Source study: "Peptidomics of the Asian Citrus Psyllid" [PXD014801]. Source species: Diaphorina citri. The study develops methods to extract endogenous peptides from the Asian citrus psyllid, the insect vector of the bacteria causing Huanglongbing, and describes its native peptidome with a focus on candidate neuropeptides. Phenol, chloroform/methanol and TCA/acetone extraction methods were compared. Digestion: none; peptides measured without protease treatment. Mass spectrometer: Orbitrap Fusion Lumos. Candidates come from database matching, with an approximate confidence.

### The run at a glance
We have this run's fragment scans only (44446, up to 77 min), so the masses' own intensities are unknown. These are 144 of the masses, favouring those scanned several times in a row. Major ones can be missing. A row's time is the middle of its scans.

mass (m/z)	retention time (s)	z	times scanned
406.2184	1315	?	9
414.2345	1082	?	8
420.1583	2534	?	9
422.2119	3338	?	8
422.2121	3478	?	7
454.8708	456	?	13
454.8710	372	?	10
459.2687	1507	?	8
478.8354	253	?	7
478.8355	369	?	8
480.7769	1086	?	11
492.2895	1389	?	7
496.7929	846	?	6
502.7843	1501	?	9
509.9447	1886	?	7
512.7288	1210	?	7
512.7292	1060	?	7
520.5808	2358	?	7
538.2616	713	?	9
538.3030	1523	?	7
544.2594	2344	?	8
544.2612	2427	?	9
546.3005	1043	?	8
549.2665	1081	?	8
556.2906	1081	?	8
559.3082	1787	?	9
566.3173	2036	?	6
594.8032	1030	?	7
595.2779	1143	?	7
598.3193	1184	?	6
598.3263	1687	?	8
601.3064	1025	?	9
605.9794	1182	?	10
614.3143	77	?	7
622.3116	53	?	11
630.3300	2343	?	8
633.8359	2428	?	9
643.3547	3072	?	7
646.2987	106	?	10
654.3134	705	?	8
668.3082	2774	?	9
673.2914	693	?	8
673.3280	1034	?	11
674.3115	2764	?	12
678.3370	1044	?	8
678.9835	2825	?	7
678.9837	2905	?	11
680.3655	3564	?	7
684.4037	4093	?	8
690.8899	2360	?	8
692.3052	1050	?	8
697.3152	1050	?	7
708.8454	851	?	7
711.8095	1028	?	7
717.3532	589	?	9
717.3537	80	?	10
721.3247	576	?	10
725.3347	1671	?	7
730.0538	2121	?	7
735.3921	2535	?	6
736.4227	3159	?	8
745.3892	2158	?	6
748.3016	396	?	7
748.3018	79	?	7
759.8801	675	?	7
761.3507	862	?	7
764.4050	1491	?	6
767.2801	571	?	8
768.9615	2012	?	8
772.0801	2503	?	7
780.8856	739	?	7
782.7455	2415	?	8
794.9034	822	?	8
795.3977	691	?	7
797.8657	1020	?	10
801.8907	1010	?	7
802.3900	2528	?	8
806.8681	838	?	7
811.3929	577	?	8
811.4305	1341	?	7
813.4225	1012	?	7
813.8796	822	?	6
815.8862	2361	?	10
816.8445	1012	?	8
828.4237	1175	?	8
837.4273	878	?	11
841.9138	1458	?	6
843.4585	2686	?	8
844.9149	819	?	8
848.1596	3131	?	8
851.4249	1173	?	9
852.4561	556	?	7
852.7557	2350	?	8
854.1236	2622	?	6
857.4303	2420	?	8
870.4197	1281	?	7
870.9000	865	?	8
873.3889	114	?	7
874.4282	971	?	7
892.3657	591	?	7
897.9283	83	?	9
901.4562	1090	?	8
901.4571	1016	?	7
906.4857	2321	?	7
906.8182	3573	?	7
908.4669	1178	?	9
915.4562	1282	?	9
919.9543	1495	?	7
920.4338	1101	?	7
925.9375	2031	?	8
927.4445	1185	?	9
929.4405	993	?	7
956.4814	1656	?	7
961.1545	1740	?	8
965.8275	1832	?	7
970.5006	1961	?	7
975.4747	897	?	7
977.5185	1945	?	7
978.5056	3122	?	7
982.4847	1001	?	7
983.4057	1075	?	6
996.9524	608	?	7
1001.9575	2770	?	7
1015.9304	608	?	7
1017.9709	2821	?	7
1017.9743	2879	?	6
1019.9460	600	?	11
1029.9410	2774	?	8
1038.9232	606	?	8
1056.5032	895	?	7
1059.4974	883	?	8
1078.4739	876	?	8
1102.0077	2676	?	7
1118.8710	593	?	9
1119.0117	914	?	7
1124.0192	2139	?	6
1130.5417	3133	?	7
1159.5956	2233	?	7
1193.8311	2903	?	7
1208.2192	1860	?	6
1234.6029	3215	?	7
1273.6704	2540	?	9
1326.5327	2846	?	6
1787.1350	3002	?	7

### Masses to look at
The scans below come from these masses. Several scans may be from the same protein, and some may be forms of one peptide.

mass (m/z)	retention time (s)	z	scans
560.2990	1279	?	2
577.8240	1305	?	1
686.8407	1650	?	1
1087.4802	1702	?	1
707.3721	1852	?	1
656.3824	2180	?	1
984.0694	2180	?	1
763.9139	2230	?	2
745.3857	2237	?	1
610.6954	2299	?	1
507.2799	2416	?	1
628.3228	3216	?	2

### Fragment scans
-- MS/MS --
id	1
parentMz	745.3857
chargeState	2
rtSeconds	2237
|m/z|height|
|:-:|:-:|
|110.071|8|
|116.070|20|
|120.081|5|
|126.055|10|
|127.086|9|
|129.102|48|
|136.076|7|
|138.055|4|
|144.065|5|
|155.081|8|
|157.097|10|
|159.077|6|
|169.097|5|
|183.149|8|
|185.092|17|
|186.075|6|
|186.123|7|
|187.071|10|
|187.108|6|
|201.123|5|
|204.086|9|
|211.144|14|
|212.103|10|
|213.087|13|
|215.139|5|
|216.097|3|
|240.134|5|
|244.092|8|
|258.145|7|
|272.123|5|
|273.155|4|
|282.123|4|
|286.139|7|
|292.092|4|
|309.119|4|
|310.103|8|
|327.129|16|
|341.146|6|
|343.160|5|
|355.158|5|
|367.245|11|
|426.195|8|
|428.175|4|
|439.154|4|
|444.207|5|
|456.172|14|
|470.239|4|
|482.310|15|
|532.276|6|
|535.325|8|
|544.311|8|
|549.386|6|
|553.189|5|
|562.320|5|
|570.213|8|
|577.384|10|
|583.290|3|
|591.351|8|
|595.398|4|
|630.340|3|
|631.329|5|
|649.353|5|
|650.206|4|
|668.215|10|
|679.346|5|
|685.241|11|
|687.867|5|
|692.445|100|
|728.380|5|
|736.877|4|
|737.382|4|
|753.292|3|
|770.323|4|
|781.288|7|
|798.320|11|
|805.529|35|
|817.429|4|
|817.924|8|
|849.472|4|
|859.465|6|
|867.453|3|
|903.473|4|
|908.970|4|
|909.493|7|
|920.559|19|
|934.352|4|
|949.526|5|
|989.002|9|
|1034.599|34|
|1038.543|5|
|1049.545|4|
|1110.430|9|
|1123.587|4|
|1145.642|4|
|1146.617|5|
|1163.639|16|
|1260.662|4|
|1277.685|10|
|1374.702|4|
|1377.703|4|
Identified fragments: 692.445 (y6) | 805.529 (y7) | 1034.599 (y9) | 116.070 (y1) | 920.559 (y8) | 185.092 (a2) | 327.129 (b3) | 1163.639 (y10) | 482.310 (y4) | 456.172 (b4) | 211.144 (y2-H2O) | 213.087 (b2) | 798.320 (b7) | 685.241 (b6) | 367.245 (internal PIR) | 668.215 (b6-NH3) | 577.384 (internal PIRPI) | 1277.685 (y11) | 212.103 (internal PN) | 310.103 (b3-NH3) | 570.213 (b5) | 244.092 (internal NE) | 341.146 (internal PNE) | 679.346 (b12-NH3^2) | 343.160 (internal NDL) | 553.189 (b5-NH3) | 1146.617 (y10-NH3) | 428.175 (a4) | 737.382 (parent-NH3^2 iso1) | 1145.642 (y10-H2O) | 1260.662 (y11-NH3) | 736.877 (parent-NH3^2) | 1374.702 (b12) | 595.398 (y5) | 309.119 (b3-H2O) | 630.340 (y11-H2O^2) | 216.097 (internal NE-CO)
Best match: DPNENDLPIRPIP 99%

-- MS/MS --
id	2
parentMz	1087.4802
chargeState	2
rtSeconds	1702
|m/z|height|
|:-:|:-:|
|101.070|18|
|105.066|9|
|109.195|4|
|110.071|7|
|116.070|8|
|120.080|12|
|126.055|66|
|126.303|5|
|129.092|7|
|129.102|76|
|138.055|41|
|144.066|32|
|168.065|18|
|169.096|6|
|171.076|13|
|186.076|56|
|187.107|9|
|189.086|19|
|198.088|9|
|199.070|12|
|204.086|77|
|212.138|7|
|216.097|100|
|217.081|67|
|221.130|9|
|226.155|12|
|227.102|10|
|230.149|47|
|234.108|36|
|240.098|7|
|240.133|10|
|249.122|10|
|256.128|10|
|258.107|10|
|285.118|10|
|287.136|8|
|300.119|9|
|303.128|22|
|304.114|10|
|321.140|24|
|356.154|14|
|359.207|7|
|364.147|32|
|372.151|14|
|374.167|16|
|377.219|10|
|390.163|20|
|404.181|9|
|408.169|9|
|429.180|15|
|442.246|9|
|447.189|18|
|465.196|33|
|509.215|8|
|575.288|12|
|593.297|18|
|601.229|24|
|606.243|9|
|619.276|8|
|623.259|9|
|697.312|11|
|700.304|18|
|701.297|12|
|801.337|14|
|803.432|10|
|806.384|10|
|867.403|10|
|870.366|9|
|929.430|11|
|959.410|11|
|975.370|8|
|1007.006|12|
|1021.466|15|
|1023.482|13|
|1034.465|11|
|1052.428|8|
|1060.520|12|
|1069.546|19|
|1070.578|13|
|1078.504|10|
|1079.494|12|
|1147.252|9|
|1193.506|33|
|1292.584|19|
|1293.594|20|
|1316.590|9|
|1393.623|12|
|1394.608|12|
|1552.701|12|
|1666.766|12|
Identified fragments: 216.097 (y2-H2O) | 217.081 (b2) | 234.108 (y2) | 1193.506 (b11) | 465.196 (b4) | 364.147 (b3) | 321.140 (y3) | 601.229 (internal PLCDGD) | 303.128 (y3-H2O) | 390.163 (y4-H2O) | 1293.594 (b12 iso1) | 189.086 (a2) | 1292.584 (b12) | 101.070 (imm. Q) | 447.189 (b4-H2O) | 593.297 (b5) | 374.167 (internal TSAN) | 429.180 (internal PLCD) | 1021.466 (b9) | 120.080 (imm. F) | 575.288 (b5-H2O) | 199.070 (b2-H2O) | 1393.623 (b13) | 697.312 (b13^2) | 377.219 (internal FTK) | 304.114 (y3-NH3) | 1078.504 (b10) | 803.432 (b7) | 408.169 (y4) | 623.259 (y6) | 606.243 (y6-NH3) | 442.246 (internal KPLC) | 509.215 (y5) | 287.136 (internal ANT) | 359.207 (internal FTK-H2O)
Best match: SEFTKPLCDGDVTSANTSSQS 99%

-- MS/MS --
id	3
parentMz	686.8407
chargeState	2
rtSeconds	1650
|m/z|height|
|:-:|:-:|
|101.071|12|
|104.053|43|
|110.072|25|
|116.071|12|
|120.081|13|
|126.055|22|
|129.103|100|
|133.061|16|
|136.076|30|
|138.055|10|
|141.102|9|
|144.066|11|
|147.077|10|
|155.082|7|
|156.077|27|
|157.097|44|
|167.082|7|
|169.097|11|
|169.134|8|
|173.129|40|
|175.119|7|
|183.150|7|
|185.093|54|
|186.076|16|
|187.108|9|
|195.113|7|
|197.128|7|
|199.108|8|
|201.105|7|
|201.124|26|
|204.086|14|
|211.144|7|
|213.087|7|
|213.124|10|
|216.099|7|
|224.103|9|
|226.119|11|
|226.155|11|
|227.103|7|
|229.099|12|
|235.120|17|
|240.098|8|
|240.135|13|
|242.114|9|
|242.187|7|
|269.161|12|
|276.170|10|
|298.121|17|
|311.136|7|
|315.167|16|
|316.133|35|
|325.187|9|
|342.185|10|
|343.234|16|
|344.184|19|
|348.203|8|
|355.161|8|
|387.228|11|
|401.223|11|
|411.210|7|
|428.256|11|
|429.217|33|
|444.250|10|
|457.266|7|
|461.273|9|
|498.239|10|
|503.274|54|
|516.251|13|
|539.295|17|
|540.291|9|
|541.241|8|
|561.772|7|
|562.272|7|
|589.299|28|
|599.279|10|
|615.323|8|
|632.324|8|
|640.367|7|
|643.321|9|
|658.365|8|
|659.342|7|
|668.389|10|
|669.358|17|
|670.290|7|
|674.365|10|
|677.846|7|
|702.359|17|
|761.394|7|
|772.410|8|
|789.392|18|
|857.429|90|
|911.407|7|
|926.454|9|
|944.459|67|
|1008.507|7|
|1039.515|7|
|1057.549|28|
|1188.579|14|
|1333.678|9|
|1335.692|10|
Identified fragments: 857.429 (y7) | 944.459 (y8) | 185.093 (b2) | 503.274 (y4) | 157.097 (a2) | 104.053 (imm. M) | 316.133 (b3) | 429.217 (b4) | 1057.549 (y9) | 156.077 (y1) | 110.072 (imm. H) | 702.359 (internal PQEPHL) | 298.121 (b3-H2O) | 1188.579 (y10) | 516.251 (b5) | 269.161 (y2) | 101.071 (imm. Q) | 401.223 (a4) | 342.185 (internal PML) | 498.239 (b5-H2O) | 643.321 (y11^2) | 926.454 (y8-H2O) | 632.324 (y5) | 355.161 (internal PQE) | 348.203 (internal PHL) | 411.210 (b4-H2O) | 167.082 (b2-H2O)
Best match: SPMLSPQEPHLH 99%

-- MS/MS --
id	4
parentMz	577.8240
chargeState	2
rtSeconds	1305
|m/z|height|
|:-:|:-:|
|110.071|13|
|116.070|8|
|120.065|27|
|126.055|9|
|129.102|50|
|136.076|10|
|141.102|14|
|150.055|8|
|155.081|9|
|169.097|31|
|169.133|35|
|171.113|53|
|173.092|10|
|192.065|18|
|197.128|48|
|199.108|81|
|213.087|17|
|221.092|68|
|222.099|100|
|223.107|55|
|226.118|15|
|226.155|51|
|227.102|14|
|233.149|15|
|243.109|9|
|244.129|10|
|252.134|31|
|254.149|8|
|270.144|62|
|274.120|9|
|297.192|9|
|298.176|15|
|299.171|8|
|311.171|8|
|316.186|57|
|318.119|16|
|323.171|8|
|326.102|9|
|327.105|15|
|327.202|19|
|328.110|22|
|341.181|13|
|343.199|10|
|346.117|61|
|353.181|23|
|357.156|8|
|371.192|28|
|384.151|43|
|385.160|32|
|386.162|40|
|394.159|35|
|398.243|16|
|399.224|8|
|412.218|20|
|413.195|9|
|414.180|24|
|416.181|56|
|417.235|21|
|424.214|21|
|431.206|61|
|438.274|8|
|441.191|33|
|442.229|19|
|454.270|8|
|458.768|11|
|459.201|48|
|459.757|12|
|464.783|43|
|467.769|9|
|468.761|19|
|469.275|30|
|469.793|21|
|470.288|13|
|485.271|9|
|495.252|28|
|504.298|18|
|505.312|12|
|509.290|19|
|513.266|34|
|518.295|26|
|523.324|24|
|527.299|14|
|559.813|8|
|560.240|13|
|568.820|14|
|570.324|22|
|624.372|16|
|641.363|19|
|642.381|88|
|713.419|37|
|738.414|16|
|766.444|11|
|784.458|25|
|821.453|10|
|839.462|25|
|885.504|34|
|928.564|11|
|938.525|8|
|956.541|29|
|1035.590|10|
Identified fragments: 642.381 (y6) | 199.108 (b2) | 270.144 (b3) | 316.186 (y3) | 171.113 (a2) | 713.419 (y7) | 885.504 (y9) | 513.266 (b6) | 252.134 (b3-H2O) | 956.541 (y10) | 495.252 (b6-H2O) | 371.192 (b4) | 120.065 (y1) | 518.295 (b11^2) | 839.462 (b9) | 784.458 (y8) | 523.324 (internal PKTPV) | 353.181 (b4-H2O) | 417.235 (y4) | 412.218 (internal PATAA) | 327.202 (internal PKT) | 509.290 (b11-H2O^2) | 468.761 (b10^2) | 442.229 (b5) | 624.372 (y6-H2O) | 738.414 (b8) | 226.118 (internal ATA-H2O) | 298.176 (y3-H2O) | 527.299 (y11^2) | 568.820 (parent-H2O^2) | 341.181 (internal PATA) | 459.757 (b10-H2O^2) | 766.444 (y8-H2O) | 343.199 (a4) | 244.129 (internal ATA) | 1035.590 (b11) | 821.453 (b9-H2O) | 297.192 (internal APK) | 485.271 (a6) | 399.224 (y4-H2O) | 938.525 (y10-H2O)
Best match: TPATAAPKTPVT 99%

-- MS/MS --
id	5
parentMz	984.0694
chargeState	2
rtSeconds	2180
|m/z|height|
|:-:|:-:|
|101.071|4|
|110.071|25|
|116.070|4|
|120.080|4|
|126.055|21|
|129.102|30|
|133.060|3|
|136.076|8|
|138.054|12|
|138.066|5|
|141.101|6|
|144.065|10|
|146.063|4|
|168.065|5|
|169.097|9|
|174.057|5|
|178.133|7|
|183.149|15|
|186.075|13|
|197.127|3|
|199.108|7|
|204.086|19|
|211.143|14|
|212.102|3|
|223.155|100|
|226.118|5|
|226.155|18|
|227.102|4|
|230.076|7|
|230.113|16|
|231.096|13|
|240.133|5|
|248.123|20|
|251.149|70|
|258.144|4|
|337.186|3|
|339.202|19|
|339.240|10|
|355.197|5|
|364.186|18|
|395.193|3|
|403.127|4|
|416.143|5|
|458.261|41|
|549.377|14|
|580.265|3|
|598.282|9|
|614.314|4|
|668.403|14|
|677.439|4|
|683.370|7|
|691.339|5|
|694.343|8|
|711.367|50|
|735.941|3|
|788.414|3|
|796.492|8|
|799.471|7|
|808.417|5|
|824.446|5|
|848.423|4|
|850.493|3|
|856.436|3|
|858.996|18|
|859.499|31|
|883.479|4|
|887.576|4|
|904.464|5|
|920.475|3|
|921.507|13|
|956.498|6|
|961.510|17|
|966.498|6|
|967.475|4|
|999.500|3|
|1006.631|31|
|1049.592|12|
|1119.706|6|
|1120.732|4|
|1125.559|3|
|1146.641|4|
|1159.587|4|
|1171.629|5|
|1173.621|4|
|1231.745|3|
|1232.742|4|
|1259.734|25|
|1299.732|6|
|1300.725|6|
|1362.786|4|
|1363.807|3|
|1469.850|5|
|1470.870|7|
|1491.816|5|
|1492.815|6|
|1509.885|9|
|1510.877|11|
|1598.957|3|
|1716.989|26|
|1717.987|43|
Identified fragments: 223.155 (a2) | 251.149 (b2) | 711.367 (internal PKENEL) | 1717.987 (y15 iso1) | 458.261 (y4) | 1006.631 (y9) | 859.499 (y15^2 iso1) | 1716.989 (y15) | 110.071 (imm. H) | 248.123 (y2) | 339.202 (internal PIQ) | 858.996 (y15^2) | 961.510 (b8) | 230.113 (y2-H2O) | 549.377 (internal PIKPI) | 668.403 (y6) | 231.096 (y2-NH3) | 1510.877 (b13 iso1) | 339.240 (internal IPK) | 1509.885 (b13) | 598.282 (internal PKENE) | 796.492 (y7) | 1492.815 (y13 iso1) | 1300.725 (b11 iso1) | 1119.706 (y10) | 1299.732 (b11) | 1171.629 (b10) | 355.197 (internal PKE) | 1491.816 (y13) | 1362.786 (y12) | 848.423 (b7) | 101.071 (imm. Q) | 1232.742 (y11-NH3 iso1) | 850.493 (y15-NH3^2) | 337.186 (internal PKE-H2O) | 1231.745 (y11-NH3)
Best match: HIPKENELPIKPIPIQT 99%

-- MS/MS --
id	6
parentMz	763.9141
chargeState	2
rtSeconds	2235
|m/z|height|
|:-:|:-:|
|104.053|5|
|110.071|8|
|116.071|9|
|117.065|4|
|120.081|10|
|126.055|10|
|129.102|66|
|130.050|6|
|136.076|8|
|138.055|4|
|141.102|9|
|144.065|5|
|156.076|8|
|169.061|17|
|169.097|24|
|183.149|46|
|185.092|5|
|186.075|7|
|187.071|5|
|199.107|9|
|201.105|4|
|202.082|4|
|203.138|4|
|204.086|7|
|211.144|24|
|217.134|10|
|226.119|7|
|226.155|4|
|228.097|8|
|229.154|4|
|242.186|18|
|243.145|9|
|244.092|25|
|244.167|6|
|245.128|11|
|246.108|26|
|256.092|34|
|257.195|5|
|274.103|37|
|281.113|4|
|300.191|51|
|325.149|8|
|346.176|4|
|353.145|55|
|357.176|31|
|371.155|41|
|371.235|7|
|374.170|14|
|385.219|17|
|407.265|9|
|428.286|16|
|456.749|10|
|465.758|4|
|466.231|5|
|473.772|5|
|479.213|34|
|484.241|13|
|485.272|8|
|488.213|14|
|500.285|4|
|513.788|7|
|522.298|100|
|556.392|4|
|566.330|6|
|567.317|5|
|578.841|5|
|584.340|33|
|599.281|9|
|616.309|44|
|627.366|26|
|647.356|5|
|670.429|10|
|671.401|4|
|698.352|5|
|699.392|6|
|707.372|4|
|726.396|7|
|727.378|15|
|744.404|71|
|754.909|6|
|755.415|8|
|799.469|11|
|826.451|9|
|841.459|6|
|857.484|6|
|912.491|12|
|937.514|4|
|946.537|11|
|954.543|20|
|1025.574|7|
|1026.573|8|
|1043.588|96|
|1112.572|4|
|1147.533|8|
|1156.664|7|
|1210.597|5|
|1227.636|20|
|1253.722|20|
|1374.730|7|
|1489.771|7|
Identified fragments: 522.298 (y9^2) | 1043.588 (y9) | 744.404 (internal PFENKK) | 353.145 (b4-H2O) | 300.191 (y3) | 183.149 (internal PL-CO) | 616.309 (internal PFENK) | 371.155 (b4) | 274.103 (b3) | 256.092 (b3-H2O) | 627.366 (y11^2) | 246.108 (a3) | 244.092 (internal EN) | 169.097 (internal PA) | 211.144 (internal PL) | 1227.636 (b11) | 1253.722 (y11) | 169.061 (b2-H2O) | 428.286 (y4) | 374.170 (internal PFE) | 488.213 (internal PFEN) | 484.241 (b5) | 946.537 (y8) | 799.469 (y7) | 245.128 (internal PF) | 670.429 (y6) | 120.081 (imm. F) | 217.134 (internal PF-CO) | 243.145 (internal NK) | 141.102 (internal PA-CO) | 1026.573 (y9-NH3) | 755.415 (parent-H2O^2 iso1) | 1025.574 (y9-H2O) | 1156.664 (y10) | 513.788 (y9-NH3^2) | 699.392 (y13^2) | 754.909 (parent-H2O^2) | 130.050 (b1) | 185.092 (internal SP) | 187.071 (b2) | 698.352 (internal PLPFEN) | 466.231 (b5-H2O) | 578.841 (y10^2) | 1210.597 (b11-NH3) | 257.195 (internal KK) | 473.772 (y8^2) | 500.285 (internal ENKK) | 203.138 (y2) | 226.155 (internal KP)
Best match: (+42.01)-SGSPLPFENKKPAL 99%

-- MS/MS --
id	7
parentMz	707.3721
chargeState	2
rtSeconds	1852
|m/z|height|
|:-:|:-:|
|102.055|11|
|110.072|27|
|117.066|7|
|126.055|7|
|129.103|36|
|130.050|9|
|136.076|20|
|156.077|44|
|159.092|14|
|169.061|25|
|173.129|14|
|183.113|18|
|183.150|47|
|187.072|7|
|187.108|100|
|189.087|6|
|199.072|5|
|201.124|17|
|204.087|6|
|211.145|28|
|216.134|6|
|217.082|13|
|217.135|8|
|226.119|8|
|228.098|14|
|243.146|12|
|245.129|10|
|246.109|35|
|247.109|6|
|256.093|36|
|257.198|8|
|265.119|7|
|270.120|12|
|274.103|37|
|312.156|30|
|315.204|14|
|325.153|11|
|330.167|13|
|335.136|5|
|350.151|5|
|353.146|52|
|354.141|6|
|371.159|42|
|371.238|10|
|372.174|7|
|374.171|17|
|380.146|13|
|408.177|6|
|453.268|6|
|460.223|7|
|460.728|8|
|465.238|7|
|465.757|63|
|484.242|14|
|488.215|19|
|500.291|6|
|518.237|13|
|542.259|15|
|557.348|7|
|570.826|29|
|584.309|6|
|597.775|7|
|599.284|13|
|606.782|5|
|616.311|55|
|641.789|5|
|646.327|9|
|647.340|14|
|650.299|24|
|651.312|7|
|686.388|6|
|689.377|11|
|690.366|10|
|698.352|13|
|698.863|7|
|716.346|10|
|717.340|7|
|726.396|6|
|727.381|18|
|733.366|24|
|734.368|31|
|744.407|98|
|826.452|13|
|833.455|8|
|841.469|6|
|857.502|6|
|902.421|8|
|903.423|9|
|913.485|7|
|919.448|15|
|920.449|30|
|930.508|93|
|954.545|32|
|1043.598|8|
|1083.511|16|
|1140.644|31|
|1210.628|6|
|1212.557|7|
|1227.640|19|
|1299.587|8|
Compared with scan 6, this peptide measures about 113.08 Da lighter. The peaks in common include scan 6's b1, b2, b3, b4, b5 and b11. Moved by the same mass: that scan's y3 to 187.108 (y2 here), y4 to 315.204 (y3 here), y7 to 686.388 (y6 here), y8 to 833.455 (y7 here), y9 to 930.508 (y8 here).
Identified fragments: 187.108 (y2) | 744.407 (internal PFENKK) | 930.508 (y8) | 465.757 (y8^2) | 616.311 (internal PFENK) | 353.146 (b4-H2O) | 371.159 (b4) | 274.103 (b3) | 256.093 (b3-H2O) | 246.109 (a3) | 1140.644 (y10) | 570.826 (y10^2) | 169.061 (b2-H2O) | 488.215 (internal PFEN) | 1227.640 (b11) | 374.171 (internal PFE) | 484.242 (b5) | 315.204 (y3) | 698.352 (internal PLPFEN) | 102.055 (a1) | 371.238 (internal NKK) | 130.050 (b1) | 1043.598 (y9) | 833.455 (y7) | 187.072 (b2) | 913.485 (y8-NH3) | 698.863 (parent-NH3^2) | 686.388 (y6) | 584.309 (internal PLPFE)
Best match: (+42.01)-SGSPLPFENKKPA 99%

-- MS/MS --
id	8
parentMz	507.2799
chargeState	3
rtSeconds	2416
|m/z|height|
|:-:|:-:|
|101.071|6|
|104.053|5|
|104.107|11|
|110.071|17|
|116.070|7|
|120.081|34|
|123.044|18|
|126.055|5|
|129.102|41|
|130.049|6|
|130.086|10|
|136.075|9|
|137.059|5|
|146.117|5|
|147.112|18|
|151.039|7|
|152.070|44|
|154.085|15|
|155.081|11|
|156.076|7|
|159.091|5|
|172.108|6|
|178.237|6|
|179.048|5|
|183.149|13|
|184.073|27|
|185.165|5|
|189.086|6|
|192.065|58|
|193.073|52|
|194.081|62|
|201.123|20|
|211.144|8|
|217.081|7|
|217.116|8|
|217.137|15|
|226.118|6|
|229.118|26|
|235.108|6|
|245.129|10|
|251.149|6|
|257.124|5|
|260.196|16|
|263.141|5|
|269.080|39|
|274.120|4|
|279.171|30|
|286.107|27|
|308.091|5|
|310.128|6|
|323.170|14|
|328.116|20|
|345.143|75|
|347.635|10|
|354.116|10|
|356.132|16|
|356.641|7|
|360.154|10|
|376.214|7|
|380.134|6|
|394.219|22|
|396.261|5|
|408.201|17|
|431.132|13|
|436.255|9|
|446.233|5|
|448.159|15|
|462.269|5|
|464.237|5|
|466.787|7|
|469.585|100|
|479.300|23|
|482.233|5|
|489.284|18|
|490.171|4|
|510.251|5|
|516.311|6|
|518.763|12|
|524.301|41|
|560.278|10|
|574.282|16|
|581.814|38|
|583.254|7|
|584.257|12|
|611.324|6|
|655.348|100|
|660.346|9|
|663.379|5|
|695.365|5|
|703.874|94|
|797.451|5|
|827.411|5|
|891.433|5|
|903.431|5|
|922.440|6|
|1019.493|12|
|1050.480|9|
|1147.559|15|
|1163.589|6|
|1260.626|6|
Identified fragments: 655.348 (y11^2) | 469.585 (y12^3) | 703.874 (y12^2) | 129.102 (y1-H2O) | 524.301 (y9^2) | 581.814 (y10^2) | 120.081 (imm. F) | 147.112 (y1) | 260.196 (y2) | 183.149 (a2) | 130.086 (y1-NH3) | 360.154 (internal PFD) | 211.144 (b2) | 466.787 (y8^2) | 1260.626 (b11) | 101.071 (imm. Q) | 516.311 (y5) | 695.365 (y12-NH3^2) | 257.124 (internal GAQ) | 663.379 (y6)
Best match: IPFDDRLFGAQLK 99%

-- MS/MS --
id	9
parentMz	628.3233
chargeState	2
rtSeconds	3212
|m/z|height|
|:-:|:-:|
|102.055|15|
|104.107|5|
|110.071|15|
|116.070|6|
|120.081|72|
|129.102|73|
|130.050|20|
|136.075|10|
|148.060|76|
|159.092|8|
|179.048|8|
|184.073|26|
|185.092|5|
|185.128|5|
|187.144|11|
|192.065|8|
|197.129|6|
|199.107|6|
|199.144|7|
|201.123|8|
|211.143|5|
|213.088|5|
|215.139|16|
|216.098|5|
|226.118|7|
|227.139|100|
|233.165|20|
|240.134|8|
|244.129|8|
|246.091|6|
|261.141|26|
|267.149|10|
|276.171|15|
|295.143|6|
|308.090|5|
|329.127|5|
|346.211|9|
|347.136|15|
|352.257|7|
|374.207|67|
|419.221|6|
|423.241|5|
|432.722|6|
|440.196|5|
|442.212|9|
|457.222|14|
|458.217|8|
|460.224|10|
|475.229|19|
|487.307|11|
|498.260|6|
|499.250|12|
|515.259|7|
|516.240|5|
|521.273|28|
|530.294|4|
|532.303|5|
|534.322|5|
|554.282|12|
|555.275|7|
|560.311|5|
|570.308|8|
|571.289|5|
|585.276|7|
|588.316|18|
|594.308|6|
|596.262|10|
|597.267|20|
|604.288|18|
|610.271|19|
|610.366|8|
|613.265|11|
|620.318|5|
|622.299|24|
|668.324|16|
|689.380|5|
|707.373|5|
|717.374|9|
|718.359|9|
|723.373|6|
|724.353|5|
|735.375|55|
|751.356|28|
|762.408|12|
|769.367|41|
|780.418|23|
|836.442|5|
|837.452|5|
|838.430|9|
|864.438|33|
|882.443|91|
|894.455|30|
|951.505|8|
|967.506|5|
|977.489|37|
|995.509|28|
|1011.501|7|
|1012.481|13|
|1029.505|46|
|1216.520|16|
Identified fragments: 227.139 (b2) | 882.443 (y7) | 148.060 (y1) | 120.081 (imm. F) | 374.207 (b3) | 735.375 (y6) | 1029.505 (y8) | 977.489 (b8-H2O) | 864.438 (y7-H2O) | 894.455 (b7) | 521.273 (b4) | 995.509 (b8) | 261.141 (y2) | 780.418 (b6) | 130.050 (y1-H2O) | 215.139 (internal TL) | 276.171 (internal FK) | 347.136 (internal MNT) | 102.055 (imm. E) | 1012.481 (y8-NH3) | 554.282 (internal FFKM) | 762.408 (b6-H2O) | 187.144 (internal TL-CO) | 267.149 (internal FF-CO) | 460.224 (internal MNTL) | 717.374 (y6-H2O) | 346.211 (a3) | 458.217 (y4-H2O) | 199.144 (a2) | 515.259 (y8^2) | 1011.501 (y8-H2O) | 498.260 (b8^2) | 197.129 (internal TL-H2O) | 246.091 (internal MN) | 295.143 (internal FF) | 432.722 (y7-H2O^2) | 967.506 (a8) | 216.098 (internal NT) | 423.241 (internal FFK) | 329.127 (internal MNT-H2O)
Best match: (+42.01)-AIFFKMNTLE 98%

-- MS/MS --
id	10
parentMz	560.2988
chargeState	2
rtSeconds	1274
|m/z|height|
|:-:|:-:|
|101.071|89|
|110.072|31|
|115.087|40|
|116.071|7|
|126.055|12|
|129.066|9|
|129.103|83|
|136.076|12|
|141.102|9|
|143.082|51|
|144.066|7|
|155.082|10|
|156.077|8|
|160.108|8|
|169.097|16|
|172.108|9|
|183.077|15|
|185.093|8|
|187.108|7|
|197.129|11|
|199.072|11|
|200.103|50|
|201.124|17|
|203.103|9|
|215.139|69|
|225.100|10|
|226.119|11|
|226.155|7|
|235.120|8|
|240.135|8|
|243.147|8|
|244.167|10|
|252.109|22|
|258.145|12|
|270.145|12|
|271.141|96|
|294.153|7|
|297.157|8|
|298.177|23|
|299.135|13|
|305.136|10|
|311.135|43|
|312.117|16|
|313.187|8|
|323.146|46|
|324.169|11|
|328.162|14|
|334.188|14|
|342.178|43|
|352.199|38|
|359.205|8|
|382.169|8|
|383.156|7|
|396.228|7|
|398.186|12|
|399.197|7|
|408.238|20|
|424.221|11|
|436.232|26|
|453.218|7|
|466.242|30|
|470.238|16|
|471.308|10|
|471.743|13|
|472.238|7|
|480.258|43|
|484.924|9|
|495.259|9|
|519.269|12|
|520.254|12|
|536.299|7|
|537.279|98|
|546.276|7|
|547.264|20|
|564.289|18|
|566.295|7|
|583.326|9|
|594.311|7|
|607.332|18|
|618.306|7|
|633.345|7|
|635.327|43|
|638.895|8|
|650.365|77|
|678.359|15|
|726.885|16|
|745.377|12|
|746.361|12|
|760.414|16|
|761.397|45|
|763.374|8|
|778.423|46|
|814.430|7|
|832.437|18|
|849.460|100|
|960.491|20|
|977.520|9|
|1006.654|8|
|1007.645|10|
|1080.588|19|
Identified fragments: 849.460 (y8) | 537.279 (y5) | 271.141 (b3) | 101.071 (imm. Q) | 650.365 (y6) | 215.139 (y2) | 143.082 (b2) | 200.103 (internal AQ) | 778.423 (y7) | 323.146 (internal ANH) | 761.397 (y7-NH3) | 342.178 (b4) | 115.087 (a2) | 352.199 (y3) | 110.072 (imm. H) | 466.242 (y4) | 436.232 (internal IANH) | 252.109 (internal NH) | 960.491 (y9-NH3) | 832.437 (y8-NH3) | 470.238 (b5) | 334.188 (y3-H2O) | 328.162 (internal QAQ) | 520.254 (y5-NH3) | 324.169 (b4-H2O) | 197.129 (y2-H2O) | 977.520 (y9) | 172.108 (internal AQ-CO) | 583.326 (b6) | 313.187 (internal AQI) | 243.147 (a3) | 235.120 (internal HP) | 566.295 (b6-NH3) | 399.197 (internal AQAQ)
Best match: AAQAQIANHPV 99%

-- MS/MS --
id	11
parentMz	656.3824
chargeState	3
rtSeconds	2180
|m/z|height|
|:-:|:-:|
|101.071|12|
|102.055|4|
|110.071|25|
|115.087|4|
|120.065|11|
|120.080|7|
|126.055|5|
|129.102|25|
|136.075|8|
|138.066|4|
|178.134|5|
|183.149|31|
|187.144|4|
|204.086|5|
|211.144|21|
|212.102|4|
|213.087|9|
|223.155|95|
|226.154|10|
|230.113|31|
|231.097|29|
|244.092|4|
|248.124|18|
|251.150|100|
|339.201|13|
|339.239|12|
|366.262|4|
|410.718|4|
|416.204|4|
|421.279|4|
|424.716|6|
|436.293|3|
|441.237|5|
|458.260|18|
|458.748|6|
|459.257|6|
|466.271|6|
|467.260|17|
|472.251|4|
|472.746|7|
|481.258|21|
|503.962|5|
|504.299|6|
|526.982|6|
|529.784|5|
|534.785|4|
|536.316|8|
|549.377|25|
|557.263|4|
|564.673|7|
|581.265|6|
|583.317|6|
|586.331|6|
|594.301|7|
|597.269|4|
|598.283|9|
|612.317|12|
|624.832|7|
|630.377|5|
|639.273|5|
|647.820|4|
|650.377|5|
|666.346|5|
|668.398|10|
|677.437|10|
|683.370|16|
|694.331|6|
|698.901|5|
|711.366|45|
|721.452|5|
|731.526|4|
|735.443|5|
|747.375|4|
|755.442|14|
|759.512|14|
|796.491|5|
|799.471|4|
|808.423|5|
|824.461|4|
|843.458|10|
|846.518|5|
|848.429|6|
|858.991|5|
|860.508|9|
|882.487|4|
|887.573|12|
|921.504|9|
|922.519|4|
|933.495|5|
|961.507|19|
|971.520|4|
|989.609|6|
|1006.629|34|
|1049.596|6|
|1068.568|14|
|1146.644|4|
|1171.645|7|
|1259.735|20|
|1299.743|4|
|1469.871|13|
Same neutral mass as scan 5, in a different charge state and at about the same time. Shared peaks include scan 5's b10, b11, y2, y4, y6, y7, y9 and y15^2.
Identified fragments: 251.150 (b2) | 223.155 (a2) | 711.366 (internal PKENEL) | 1006.629 (y9) | 230.113 (y2-H2O) | 183.149 (internal IP-CO) | 231.097 (y2-NH3) | 110.071 (imm. H) | 549.377 (internal PIKPI) | 211.144 (internal IP) | 481.258 (b8^2) | 961.507 (b8) | 248.124 (y2) | 458.260 (y4) | 755.442 (b13^2) | 339.201 (internal PIQ) | 101.071 (imm. Q) | 339.239 (internal IPK) | 120.065 (y1) | 226.154 (internal PK) | 668.398 (y6) | 598.283 (internal PKENE) | 860.508 (b15^2) | 472.746 (b8-NH3^2) | 1171.645 (b10) | 424.716 (b7^2) | 848.429 (b7) | 989.609 (y9-NH3) | 586.331 (b10^2) | 529.784 (b9^2) | 796.491 (y7) | 650.377 (b11^2) | 441.237 (y4-NH3) | 698.901 (b12^2) | 858.991 (y15^2) | 102.055 (y1-H2O) | 244.092 (internal EN) | 416.204 (b7-NH3^2) | 1299.743 (b11) | 421.279 (internal PIPI) | 472.251 (b8-H2O^2) | 436.293 (internal PIKP)
Best match: HIPKENELPIKPIPIQT 99%

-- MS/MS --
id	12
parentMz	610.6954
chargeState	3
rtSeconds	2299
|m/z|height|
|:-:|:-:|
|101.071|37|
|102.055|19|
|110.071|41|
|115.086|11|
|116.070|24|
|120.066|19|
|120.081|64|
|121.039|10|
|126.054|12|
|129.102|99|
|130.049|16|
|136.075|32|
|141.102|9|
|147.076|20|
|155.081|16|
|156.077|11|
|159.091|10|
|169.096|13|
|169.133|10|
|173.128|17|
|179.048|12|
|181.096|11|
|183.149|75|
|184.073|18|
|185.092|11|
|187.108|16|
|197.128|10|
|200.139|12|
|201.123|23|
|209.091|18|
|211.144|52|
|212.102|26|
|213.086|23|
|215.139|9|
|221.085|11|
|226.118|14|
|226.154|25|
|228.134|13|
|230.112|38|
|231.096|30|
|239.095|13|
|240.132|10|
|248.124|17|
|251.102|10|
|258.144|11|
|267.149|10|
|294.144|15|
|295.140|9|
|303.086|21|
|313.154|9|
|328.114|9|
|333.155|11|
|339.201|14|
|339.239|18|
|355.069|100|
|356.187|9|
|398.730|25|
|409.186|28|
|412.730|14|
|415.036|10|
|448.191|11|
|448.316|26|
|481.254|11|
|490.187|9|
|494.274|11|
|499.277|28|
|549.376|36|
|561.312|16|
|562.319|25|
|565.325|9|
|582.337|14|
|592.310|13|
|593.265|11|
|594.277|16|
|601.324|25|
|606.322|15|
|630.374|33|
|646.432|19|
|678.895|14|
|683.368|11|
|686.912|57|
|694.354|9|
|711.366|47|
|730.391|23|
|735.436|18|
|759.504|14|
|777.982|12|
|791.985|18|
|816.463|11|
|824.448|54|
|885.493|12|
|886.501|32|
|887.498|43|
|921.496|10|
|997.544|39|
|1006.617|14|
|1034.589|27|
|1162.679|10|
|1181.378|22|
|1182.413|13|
Against scan 5, the neutral mass is about 137.06 Da lighter. The peaks in common include that scan's y2 and y9. Shifted by that mass: that scan's b7 to 711.366 (b6 here), b8 to 824.448 (b7 here), b10 to 1034.589 (b9 here), b11 to 1162.679 (b10 here).
Identified fragments: 183.149 (a2) | 686.912 (b12^2) | 824.448 (b7) | 211.144 (b2) | 711.366 (b6) | 230.112 (y2-H2O) | 101.071 (imm. Q) | 549.376 (internal PIKPI) | 630.374 (b11^2) | 231.096 (y2-NH3) | 1034.589 (b9) | 102.055 (y1-H2O) | 120.066 (y1) | 646.432 (internal PIKPIP) | 735.436 (b13^2) | 339.239 (b3) | 791.985 (b14^2) | 248.124 (y2) | 412.730 (b7^2) | 339.201 (internal PIQ) | 1006.617 (y9) | 683.368 (a6) | 921.496 (b8) | 1162.679 (b10) | 356.187 (b6^2)
Best match: IPKENELPIKPIPIQT 99%

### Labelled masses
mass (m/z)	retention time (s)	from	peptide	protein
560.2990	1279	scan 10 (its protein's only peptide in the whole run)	AAQAQIANHPV	Sterol carrier protein 2 (A0A3Q0IQ07) (rests on one peptide)
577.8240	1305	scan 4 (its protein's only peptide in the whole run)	TPATAAPKTPVT	Nucleolar protein dao-5 (A0A1S3DV45) (rests on one peptide)
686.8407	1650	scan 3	SPMLSPQEPHLH	LOW QUALITY PROTEIN: cold shock domain-containing protein CG9705-like (A0A1S3CZ12)
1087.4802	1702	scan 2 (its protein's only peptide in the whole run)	SEFTKPLCDGDVTSANTSSQS	Serine/threonine-protein phosphatase 2A activator (A0A3Q0JF92) (rests on one peptide)
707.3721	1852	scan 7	(+42.01)-SGSPLPFENKKPA	LOW QUALITY PROTEIN: cold shock domain-containing protein CG9705-like (A0A1S3CZ12)
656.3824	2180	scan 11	HIPKENELPIKPIPIQT	Uncharacterized protein LOC103510411 isoform X1 (A0A1S4ED84)
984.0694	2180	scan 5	HIPKENELPIKPIPIQT	Uncharacterized protein LOC103510411 isoform X1 (A0A1S4ED84)
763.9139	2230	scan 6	(+42.01)-SGSPLPFENKKPAL	LOW QUALITY PROTEIN: cold shock domain-containing protein CG9705-like (A0A1S3CZ12)
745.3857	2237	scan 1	DPNENDLPIRPIP	Uncharacterized protein LOC103510411 isoform X1 (A0A1S4ED84)
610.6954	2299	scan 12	IPKENELPIKPIPIQT	Uncharacterized protein LOC103510411 isoform X1 (A0A1S4ED84)
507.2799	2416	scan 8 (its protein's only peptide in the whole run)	IPFDDRLFGAQLK	Uncharacterized protein LOC103520611 (A0A1S3DLF8) (rests on one peptide)
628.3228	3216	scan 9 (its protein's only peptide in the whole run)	(+42.01)-AIFFKMNTLE	Uncharacterized protein LOC103515132 isoform X1 (A0A3Q0J9V4) (rests on one peptide)

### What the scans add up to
- Scans 1, 5, 11 and 12: 3 peptides of Uncharacterized protein LOC103510411 isoform X1 (LOC103510411, A0A1S4ED84). These scans cover residues 144-160 and 162-174 of its 271 residues.
- Scans 3, 6 and 7: 3 peptides of LOW QUALITY PROTEIN: cold shock domain-containing protein CG9705-like (LOC103507303, A0A1S3CZ12). These scans cover residues 2-15 and 17-28 of its 149 residues.